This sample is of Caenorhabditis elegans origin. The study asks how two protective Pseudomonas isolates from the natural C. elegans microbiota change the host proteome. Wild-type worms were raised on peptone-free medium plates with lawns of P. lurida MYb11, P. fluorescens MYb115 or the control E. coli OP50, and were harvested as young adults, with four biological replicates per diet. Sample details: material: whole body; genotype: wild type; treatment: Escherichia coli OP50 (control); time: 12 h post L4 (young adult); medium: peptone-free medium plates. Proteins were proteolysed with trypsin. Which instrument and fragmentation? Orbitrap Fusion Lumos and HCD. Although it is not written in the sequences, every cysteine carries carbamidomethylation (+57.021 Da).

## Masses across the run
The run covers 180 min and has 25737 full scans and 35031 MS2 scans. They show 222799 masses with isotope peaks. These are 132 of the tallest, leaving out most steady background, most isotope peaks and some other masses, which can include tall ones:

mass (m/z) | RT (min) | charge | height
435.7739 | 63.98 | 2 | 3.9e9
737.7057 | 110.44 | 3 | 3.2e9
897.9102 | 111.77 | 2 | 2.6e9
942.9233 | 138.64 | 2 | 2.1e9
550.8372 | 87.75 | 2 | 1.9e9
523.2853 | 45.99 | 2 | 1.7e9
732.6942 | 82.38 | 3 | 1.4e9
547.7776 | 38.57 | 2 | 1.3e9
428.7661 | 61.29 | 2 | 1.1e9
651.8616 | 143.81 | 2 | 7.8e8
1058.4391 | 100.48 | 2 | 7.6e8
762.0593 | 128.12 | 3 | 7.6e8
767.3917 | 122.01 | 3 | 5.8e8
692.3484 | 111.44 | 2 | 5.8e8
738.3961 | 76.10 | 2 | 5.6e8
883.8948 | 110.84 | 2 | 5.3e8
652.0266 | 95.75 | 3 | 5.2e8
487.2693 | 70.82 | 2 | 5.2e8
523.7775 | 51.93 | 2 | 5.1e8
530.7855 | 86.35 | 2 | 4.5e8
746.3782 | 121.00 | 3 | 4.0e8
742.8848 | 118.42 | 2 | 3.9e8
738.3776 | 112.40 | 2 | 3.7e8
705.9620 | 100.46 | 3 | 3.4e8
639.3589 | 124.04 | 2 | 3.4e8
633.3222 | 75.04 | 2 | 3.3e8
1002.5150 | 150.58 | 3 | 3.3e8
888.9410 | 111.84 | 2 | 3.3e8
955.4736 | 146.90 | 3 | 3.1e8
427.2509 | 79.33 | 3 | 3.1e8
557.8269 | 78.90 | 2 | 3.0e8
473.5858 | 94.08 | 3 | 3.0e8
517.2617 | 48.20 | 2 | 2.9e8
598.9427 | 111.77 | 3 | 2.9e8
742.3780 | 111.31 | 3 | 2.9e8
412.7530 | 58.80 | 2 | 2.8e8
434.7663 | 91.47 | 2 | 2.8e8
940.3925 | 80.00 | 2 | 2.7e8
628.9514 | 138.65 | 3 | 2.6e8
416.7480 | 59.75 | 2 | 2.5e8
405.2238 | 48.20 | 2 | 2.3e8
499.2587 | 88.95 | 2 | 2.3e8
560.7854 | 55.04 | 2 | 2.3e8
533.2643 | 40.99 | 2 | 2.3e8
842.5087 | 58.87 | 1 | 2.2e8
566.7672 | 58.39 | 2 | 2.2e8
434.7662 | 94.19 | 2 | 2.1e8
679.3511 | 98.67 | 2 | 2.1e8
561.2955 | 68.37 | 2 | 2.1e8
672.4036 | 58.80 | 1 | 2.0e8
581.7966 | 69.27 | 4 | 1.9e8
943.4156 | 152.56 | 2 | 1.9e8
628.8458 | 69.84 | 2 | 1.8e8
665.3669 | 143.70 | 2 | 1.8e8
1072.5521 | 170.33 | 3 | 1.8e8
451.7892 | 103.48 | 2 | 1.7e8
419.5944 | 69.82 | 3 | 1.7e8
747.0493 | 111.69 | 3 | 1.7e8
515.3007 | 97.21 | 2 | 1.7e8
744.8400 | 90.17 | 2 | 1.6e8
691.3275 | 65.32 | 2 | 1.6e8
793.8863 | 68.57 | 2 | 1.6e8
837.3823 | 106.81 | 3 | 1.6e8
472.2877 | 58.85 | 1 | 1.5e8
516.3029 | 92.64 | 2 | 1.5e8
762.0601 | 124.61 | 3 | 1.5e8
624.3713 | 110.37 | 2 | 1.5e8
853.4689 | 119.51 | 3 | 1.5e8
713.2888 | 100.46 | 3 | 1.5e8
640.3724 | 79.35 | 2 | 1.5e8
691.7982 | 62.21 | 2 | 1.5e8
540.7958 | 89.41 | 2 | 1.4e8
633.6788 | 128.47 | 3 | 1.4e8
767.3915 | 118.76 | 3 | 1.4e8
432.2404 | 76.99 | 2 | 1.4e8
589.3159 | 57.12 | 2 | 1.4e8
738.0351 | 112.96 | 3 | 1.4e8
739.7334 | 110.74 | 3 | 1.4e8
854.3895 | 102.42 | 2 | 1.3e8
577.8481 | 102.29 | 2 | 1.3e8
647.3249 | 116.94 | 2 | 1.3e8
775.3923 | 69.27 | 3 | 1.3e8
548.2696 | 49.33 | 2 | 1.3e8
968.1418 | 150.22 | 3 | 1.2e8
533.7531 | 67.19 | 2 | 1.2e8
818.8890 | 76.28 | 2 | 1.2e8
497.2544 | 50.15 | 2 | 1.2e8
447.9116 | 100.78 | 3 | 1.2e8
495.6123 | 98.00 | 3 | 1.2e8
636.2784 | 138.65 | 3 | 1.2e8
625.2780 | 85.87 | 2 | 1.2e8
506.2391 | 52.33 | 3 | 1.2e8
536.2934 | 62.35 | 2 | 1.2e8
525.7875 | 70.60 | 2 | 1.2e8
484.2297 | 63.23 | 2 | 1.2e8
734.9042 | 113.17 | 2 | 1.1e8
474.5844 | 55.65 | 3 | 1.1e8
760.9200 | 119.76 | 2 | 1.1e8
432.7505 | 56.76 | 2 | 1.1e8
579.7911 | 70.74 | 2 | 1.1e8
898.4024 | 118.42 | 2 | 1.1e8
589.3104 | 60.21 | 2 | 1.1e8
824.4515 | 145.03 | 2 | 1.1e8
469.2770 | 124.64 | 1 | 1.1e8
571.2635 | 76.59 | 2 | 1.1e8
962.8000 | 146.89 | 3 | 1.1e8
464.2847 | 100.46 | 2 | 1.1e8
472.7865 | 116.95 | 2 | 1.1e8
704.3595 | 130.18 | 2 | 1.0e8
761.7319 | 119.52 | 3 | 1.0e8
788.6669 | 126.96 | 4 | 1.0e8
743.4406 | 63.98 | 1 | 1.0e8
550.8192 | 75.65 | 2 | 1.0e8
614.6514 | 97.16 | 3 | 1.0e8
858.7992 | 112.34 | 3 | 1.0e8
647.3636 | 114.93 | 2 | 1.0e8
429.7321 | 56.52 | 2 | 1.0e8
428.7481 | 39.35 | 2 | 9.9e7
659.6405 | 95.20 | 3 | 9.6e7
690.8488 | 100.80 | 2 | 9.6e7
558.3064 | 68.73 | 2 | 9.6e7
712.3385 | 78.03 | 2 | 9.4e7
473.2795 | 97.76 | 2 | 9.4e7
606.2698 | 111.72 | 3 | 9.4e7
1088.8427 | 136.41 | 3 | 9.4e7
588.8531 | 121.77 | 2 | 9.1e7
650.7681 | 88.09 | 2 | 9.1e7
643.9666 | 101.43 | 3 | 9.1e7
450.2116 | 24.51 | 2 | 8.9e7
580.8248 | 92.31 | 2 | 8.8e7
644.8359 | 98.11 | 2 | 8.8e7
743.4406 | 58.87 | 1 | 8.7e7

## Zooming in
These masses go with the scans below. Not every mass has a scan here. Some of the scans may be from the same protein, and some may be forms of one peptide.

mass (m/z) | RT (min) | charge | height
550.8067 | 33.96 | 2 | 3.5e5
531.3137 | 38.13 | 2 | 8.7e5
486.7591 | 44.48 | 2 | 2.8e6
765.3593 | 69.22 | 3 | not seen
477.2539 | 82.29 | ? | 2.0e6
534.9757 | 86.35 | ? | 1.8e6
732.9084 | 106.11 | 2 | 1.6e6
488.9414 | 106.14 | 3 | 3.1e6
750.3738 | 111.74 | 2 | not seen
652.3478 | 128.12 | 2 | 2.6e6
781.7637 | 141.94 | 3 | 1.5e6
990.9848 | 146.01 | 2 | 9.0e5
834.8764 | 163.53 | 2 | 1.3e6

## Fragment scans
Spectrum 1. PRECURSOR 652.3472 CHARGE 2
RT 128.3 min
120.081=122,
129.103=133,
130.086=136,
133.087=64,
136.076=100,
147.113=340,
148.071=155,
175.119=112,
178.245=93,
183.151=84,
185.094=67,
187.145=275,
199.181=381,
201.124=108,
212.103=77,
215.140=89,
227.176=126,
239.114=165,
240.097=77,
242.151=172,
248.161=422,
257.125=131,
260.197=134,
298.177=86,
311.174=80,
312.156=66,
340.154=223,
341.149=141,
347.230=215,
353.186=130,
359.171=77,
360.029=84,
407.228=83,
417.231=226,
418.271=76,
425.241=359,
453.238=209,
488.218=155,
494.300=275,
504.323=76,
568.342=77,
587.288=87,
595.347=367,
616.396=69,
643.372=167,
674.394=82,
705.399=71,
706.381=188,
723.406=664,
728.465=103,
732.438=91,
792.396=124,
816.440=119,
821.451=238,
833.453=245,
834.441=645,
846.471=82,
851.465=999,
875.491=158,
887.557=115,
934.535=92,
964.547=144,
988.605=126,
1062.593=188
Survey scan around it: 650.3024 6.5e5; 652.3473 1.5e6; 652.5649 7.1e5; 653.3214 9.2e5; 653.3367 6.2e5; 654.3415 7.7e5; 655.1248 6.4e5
Hits:
1) (pyro)-QDLIQQTFVTK - 0.99
From: ATP synthase-coupling factor 6, mitochondrial (atp-4, O16517)
Fragment matches:
mz,ion
147.11,y1
248.16,y2
347.23,y3
494.30,y4
595.35,y5
298.18,y5 2+
723.41,y6
851.47,y7
964.55,y8
340.15,b3
453.24,b4
129.10,y1-H2O
130.09,y1-NH3
705.40,y6-H2O
706.38,y6-NH3
833.45,y7-H2O
834.44,y7-NH3
417.23,y7-H2O 2+
792.40,b7-H2O
312.16,a3
425.24,a4
199.18,int. LI-CO
201.12,int. VT
227.18,int. LI
242.15,int. IQ
257.13,int. QQ
120.08,Imm-F

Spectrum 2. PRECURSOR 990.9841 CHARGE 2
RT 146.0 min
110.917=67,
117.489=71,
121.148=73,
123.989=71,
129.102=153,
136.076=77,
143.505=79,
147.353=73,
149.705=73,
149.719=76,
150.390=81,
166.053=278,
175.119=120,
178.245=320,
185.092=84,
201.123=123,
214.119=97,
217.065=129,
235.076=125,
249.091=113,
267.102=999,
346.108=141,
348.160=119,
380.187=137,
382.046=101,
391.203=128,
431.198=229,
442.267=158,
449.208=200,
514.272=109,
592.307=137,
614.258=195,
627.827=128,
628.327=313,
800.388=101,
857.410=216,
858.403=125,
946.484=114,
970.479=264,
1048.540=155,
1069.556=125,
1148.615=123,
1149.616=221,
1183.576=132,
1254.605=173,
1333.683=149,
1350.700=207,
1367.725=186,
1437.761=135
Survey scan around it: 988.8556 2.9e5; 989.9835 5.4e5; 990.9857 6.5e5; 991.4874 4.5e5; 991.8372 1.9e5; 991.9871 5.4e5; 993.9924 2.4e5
Hits:
1) ALKEADNDIVNAIM(ox)SLTM(ox) - 0.99
From: Nascent polypeptide-associated complex subunit alpha (icd-2, Q86S66)
Fragment matches:
mz,ion
166.05,y1
267.10,y2
380.19,y3
614.26,y5
442.27,b4
628.33,b6
857.41,b8
970.48,b9
1069.56,b10
1183.58,b11
592.31,b11 2+
627.83,b12 2+
1367.73,b13
249.09,y2-H2O
449.21,y4-H2O
1350.70,b13-NH3
201.12,int. SL
214.12,int. VN
217.07,int. M(ox)S-H2O
235.08,int. M(ox)S
348.16,int. IM(ox)S

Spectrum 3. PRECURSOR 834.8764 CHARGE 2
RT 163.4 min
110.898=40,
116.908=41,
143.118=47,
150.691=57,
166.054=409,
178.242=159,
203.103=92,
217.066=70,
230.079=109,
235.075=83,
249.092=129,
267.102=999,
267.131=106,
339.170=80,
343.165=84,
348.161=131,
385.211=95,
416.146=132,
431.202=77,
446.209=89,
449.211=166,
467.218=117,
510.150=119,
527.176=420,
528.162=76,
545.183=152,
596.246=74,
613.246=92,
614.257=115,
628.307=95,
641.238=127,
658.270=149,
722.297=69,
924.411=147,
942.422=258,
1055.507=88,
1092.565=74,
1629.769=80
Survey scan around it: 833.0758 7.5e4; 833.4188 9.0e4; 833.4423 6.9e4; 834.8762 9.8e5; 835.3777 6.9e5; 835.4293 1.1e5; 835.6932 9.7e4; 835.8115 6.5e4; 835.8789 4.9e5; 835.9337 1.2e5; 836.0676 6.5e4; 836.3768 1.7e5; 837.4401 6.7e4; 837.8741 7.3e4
Compared with scan 2, the neutral mass is about 312.22 Da lighter. Recurring here: scan 2's y1, y2 and y5. Shifted by that mass: that scan's b8 to 545.18 (b5 here), b9 to 658.27 (b6 here), b13 to 1055.51 (b10 here).
Hits:
1) EADNDIVNAIM(ox)SLTM(ox) - 0.99
From: Nascent polypeptide-associated complex subunit alpha (icd-2, Q86S66)
Fragment matches:
mz,ion
166.05,y1
267.10,y2
467.22,y4
614.26,y5
545.18,b5
658.27,b6
942.42,b9
1055.51,b10
203.10,y2-CH4SO
249.09,y2-H2O
449.21,y4-H2O
596.25,y5-H2O
527.18,b5-H2O
528.16,b5-NH3
641.24,b6-NH3
924.41,b9-H2O
217.07,int. M(ox)S-H2O
230.08,int. DN
235.08,int. M(ox)S
343.17,int. NDI
348.16,int. IM(ox)S
416.15,int. ADND
446.21,int. NAIM(ox)

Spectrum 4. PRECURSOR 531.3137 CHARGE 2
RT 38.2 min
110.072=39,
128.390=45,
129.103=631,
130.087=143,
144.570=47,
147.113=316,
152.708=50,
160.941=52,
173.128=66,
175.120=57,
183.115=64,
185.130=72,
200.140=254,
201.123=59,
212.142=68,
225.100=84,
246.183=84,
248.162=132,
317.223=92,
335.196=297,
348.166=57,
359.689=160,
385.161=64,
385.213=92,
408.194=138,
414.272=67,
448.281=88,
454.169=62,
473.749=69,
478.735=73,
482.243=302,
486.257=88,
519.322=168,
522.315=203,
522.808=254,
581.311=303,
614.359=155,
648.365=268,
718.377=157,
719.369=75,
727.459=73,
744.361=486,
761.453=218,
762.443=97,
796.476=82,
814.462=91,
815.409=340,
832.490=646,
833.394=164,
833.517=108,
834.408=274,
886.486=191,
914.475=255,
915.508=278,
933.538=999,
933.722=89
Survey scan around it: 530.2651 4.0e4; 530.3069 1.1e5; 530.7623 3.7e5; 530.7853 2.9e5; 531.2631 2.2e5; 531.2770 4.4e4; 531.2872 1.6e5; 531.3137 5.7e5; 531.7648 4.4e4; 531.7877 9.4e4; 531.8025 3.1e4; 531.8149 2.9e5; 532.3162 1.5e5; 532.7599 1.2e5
Hits:
1) KTAIEAISTK - 0.99
From: Oligomycin sensitivity conferral protein (atp-3, Q7JNG1)
Fragment matches:
mz,ion
147.11,y1
248.16,y2
335.20,y3
448.28,y4
519.32,y5
648.37,y6
761.45,y7
832.49,y8
933.54,y9
414.27,b4
614.36,b6
814.46,b8
915.51,b9
129.10,y1-H2O
130.09,y1-NH3
212.14,b2-H2O
796.48,b8-H2O
522.32,precursor-H2O 2+
522.81,precursor-NH3 2+
185.13,int. AI
385.21,int. AIEA

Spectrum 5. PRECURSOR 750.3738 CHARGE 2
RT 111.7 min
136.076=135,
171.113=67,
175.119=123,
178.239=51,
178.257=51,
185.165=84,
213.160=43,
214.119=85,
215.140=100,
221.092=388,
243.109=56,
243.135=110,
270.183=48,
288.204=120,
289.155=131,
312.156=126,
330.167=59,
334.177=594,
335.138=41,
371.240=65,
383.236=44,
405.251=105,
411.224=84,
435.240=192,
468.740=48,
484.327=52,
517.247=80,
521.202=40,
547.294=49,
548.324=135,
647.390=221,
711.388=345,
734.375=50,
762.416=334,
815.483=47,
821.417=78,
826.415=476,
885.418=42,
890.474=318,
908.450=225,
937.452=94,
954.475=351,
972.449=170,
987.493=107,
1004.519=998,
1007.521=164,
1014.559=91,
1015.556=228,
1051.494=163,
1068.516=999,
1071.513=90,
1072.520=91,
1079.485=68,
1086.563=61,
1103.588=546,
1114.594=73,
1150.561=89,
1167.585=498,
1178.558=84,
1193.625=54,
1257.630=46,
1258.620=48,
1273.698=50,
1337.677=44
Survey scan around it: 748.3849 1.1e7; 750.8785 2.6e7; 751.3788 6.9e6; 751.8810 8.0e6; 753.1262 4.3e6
Hits:
1) LESVVSSFESIM(ox)R - 0.90
From: Oligomycin sensitivity conferral protein (atp-3, Q7JNG1)
Fragment matches:
mz,ion
175.12,y1
435.24,y3
885.42,y7
972.45,y8
1071.51,y9
1257.63,y11
243.14,b2
330.17,b3
371.24,y3-CH4SO
821.42,y7-CH4SO
908.45,y8-CH4SO
1007.52,y9-CH4SO
1193.63,y11-CH4SO
312.16,b3-H2O
411.22,b4-H2O
215.14,a2
1072.52,y9 isotope
Likely also present: YGIVNQDYIM(ox)LR/2 at m/z 750.88, with b2 221.09, y2 288.20, b3 334.18, b5 547.29, y4 548.32, y5 711.39, y6 826.42, y7 954.48, y8 1068.52, y9 1167.59

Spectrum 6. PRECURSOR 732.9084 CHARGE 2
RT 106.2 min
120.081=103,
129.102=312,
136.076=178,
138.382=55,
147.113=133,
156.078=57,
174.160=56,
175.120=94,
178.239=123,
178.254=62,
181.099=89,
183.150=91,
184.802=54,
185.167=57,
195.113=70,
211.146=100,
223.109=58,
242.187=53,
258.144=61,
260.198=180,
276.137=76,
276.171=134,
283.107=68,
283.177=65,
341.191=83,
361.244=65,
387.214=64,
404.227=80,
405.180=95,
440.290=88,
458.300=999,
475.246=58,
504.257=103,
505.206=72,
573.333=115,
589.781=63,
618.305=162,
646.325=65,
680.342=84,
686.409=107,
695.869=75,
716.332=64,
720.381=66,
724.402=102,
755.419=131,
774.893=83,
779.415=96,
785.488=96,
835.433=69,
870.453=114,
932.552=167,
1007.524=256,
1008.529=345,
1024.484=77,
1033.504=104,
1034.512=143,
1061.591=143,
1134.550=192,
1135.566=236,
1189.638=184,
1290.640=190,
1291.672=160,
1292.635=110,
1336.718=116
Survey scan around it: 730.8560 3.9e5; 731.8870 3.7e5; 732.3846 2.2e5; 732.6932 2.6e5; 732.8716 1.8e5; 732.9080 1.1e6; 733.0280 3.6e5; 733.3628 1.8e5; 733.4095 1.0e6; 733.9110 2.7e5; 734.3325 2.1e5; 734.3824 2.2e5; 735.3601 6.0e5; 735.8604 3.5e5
Hits:
1) KFQEFVLDPTLK - 0.99
From: Oligomycin sensitivity conferral protein (atp-3, Q7JNG1)
Fragment matches:
mz,ion
147.11,y1
260.20,y2
361.24,y3
458.30,y4
573.33,y5
686.41,y6
785.49,y7
932.55,y8
1061.59,y9
1189.64,y10
1336.72,y11
276.17,b2
404.23,b3
680.34,b5
779.42,b6
1007.52,b8
504.26,b8 2+
129.10,y1-H2O
242.19,y2-H2O
440.29,y4-H2O
724.40,precursor-NH3 2+
276.14,int. FQ
405.18,int. FQE
120.08,Imm-F

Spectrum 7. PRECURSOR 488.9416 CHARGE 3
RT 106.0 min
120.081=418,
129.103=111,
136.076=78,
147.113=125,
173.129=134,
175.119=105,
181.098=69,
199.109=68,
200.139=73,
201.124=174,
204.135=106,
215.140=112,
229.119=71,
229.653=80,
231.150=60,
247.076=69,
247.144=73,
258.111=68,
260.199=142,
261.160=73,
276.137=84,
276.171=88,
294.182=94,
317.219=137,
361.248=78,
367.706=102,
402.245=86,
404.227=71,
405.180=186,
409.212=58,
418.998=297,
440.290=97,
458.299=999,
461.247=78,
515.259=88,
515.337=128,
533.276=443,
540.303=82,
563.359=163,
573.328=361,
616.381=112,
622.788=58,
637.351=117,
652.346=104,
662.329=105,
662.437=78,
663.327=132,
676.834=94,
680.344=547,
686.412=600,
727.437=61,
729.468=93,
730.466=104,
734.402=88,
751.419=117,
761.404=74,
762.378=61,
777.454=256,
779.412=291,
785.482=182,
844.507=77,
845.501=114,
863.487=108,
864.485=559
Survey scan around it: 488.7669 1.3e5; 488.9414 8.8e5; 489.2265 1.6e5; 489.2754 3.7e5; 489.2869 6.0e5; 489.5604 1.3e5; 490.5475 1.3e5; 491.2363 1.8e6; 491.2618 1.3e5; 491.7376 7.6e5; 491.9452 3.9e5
Same neutral mass as scan 6, in a different charge state and at about the same time. Recurring here: scan 6's b6, y1, y2, y3, y4, y5, y6 and y7.
Hits:
1) KFQEFVLDPTLK - 0.99
From: Oligomycin sensitivity conferral protein (atp-3, Q7JNG1)
Fragment matches:
mz,ion
147.11,y1
260.20,y2
361.25,y3
458.30,y4
229.65,y4 2+
573.33,y5
686.41,y6
785.48,y7
276.17,b2
404.23,b3
533.28,b4
680.34,b5
779.41,b6
129.10,y1-H2O
440.29,y4-H2O
515.26,b4-H2O
662.33,b5-H2O
761.40,b6-H2O
762.38,b6-NH3
652.35,a5
751.42,a6
181.10,int. PT-H2O
199.11,int. PT
201.12,int. LD-CO
215.14,int. TL
229.12,int. LD
247.14,int. FV
258.11,int. QE
276.14,int. FQ
405.18,int. FQE
120.08,Imm-F

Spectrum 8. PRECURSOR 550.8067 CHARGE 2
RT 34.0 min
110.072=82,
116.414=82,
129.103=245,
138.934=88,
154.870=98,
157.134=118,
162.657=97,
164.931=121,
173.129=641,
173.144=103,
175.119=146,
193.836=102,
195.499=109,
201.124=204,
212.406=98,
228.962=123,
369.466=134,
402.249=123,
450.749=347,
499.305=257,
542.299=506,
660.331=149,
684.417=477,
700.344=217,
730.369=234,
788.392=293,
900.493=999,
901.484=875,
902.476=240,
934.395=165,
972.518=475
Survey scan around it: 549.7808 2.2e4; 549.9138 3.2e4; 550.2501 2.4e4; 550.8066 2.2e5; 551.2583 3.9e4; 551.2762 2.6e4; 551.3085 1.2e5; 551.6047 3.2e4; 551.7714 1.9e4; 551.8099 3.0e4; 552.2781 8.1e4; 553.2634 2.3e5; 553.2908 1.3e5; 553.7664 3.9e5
Hits:
1) KALQEELNR - 0.99
From: ATP synthase-coupling factor 6, mitochondrial (atp-4, O16517)
Fragment matches:
mz,ion
175.12,y1
402.25,y3
660.33,y5
788.39,y6
901.48,y7
972.52,y8
542.30,precursor-NH3 2+

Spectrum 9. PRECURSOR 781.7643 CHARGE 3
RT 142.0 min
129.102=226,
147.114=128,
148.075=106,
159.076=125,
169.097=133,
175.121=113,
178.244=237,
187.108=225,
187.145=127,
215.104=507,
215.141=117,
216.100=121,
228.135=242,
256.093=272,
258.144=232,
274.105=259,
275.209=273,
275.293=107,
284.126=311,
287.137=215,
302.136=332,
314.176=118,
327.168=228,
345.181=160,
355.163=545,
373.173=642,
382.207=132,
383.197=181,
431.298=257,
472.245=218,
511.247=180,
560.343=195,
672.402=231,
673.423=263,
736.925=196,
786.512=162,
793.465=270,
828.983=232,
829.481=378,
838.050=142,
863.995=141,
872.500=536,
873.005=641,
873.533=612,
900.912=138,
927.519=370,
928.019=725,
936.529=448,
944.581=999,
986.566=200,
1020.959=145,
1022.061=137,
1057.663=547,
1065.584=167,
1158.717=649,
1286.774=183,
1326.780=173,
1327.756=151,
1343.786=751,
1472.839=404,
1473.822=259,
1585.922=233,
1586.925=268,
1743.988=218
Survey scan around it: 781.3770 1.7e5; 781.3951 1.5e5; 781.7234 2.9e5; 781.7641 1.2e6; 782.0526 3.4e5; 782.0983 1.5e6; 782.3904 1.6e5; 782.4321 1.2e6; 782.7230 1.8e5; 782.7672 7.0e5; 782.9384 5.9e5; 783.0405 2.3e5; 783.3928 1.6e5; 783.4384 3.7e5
Hits:
1) VDSAVQSALEGQTLASLLEGVKK - 0.99
From: ATP synthase-coupling factor 6, mitochondrial (atp-4, O16517)
Fragment matches:
mz,ion
147.11,y1
275.21,y2
431.30,y4
560.34,y5
673.42,y6
786.51,y7
944.58,y9
1057.66,y10
1158.72,y11
1286.77,y12
1343.79,y13
672.40,y13 2+
1472.84,y14
736.93,y14 2+
1585.92,y15
793.47,y15 2+
828.98,y16 2+
1743.99,y17
872.50,y17 2+
936.53,y18 2+
215.10,b2
302.14,b3
373.17,b4
472.25,b5
129.10,y1-H2O
1326.78,y13-NH3
864.00,y17-NH3 2+
927.52,y18-H2O 2+
928.02,y18-NH3 2+
284.13,b3-H2O
355.16,b4-H2O
187.11,a2
345.18,a4
159.08,int. SA
187.15,int. TL-CO
215.14,int. TL
216.10,int. QS
228.14,int. VQ
256.09,int. DSA-H2O
258.14,int. SAV
274.11,int. DSA
287.14,int. QSA
829.48,y16 2+ isotope
873.01,y17 2+ isotope
1586.93,y15 isotope

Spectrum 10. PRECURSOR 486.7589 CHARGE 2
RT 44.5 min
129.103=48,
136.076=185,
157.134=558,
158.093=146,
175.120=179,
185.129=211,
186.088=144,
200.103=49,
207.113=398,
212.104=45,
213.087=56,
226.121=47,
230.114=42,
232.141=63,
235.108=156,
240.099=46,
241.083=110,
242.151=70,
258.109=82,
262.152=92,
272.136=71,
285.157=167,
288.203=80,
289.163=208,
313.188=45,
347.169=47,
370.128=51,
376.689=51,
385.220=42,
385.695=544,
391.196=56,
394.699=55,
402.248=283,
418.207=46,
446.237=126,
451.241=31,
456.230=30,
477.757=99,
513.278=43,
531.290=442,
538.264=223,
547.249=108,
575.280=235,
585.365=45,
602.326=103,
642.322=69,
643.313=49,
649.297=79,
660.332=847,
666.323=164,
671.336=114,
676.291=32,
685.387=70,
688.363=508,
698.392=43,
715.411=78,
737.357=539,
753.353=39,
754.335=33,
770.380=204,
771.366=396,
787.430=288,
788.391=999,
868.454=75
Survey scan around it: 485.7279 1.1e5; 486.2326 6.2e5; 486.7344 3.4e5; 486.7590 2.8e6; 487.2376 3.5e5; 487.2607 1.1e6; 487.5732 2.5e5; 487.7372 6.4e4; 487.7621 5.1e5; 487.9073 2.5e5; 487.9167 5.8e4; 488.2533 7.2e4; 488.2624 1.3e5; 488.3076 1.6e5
Compared with scan 8, the neutral mass is about 128.10 Da lighter. Shared peaks include scan 8's y1, y3, y5 and y6.
Hits:
1) ALQEELNR - 0.99
From: ATP synthase-coupling factor 6, mitochondrial (atp-4, O16517)
Fragment matches:
mz,ion
175.12,y1
289.16,y2
402.25,y3
531.29,y4
660.33,y5
788.39,y6
394.70,y6 2+
451.24,y7 2+
185.13,b2
313.19,b3
158.09,y1-NH3
272.14,y2-NH3
385.22,y3-NH3
513.28,y4-H2O
642.32,y5-H2O
643.31,y5-NH3
770.38,y6-H2O
771.37,y6-NH3
385.70,y6-H2O 2+
157.13,a2
477.76,precursor-H2O 2+
230.11,int. QE-CO
240.10,int. QE-H2O
242.15,int. LQ
258.11,int. QE

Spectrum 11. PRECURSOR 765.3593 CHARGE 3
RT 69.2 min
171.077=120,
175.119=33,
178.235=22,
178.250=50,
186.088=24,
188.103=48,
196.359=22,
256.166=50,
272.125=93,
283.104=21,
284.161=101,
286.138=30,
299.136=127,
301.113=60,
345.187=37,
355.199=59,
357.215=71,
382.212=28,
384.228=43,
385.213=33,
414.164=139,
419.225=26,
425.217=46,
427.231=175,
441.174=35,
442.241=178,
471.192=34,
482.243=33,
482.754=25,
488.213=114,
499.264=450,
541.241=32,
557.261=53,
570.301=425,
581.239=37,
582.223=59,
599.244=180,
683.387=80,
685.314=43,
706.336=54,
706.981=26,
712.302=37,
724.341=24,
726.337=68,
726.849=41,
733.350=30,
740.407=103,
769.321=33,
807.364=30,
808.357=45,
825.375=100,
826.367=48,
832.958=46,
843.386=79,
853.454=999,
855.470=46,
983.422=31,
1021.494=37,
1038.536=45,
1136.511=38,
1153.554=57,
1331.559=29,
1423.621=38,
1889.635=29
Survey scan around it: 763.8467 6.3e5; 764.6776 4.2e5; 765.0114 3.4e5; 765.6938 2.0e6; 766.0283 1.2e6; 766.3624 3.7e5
Hits:
1) VGDIGDQGTP(ox)GQDGQP(ox)GLAGPP(ox)GR - 0.70
2) another sequence or form - 0.30
From: Cuticle collagen dpy-5 (dpy-5, P91285), if the peptide is right
Fragment matches:
mz,ion
175.12,y1
345.19,y3
442.24,y4
499.26,y5
570.30,y6
683.39,y7
740.41,y8
853.45,y9
427.23,y9 2+
1038.54,y11
1153.55,y12
272.13,b3
385.21,b4
557.26,b6
685.31,b7
843.39,b9
425.22,y4-NH3
825.38,b9-H2O
826.37,b9-NH3
1423.62,b15-H2O
357.22,a4
171.08,int. P(ox)G
186.09,int. QG
284.16,int. P(ox)GL
286.14,int. GDI
299.14,int. P(ox)GQ
301.11,int. GDQ
355.20,int. P(ox)GLA
414.16,int. P(ox)GQD
599.24,int. P(ox)GQDGQ

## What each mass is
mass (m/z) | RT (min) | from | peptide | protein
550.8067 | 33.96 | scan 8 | KALQEELNR | atp-4
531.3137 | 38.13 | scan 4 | KTAIEAISTK | atp-3
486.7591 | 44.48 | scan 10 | ALQEELNR | atp-4
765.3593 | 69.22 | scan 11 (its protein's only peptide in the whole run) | VGDIGDQGTP(ox)GQDGQP(ox)GLAGPP(ox)GR (uncertain) | dpy-5, if the peptide is right (rests on one peptide)
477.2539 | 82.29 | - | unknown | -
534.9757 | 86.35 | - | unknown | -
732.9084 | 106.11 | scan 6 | KFQEFVLDPTLK | atp-3
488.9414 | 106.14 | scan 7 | KFQEFVLDPTLK | atp-3
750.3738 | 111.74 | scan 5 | LESVVSSFESIM(ox)R | atp-3
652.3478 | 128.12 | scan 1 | (pyro)-QDLIQQTFVTK | atp-4
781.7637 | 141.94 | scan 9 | VDSAVQSALEGQTLASLLEGVKK | atp-4
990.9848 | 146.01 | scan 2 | ALKEADNDIVNAIM(ox)SLTM(ox) | icd-2
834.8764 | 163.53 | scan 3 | EADNDIVNAIM(ox)SLTM(ox) | icd-2

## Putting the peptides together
- Scans 1, 8, 9 and 10: 4 peptides of ATP synthase-coupling factor 6, mitochondrial (atp-4, O16517). These scans cover residues 19-29, 49-57 and 82-104 of its 129 residues.
- Scans 2 and 3: 2 peptides of Nascent polypeptide-associated complex subunit alpha (icd-2, Q86S66). These scans cover residues 178-195 of its 195 residues.
- Scans 4, 5, 6 and 7: 3 peptides of Oligomycin sensitivity conferral protein (atp-3, Q7JNG1). These scans cover residues 88-99, 104-113 and 136-148 of its 228 residues.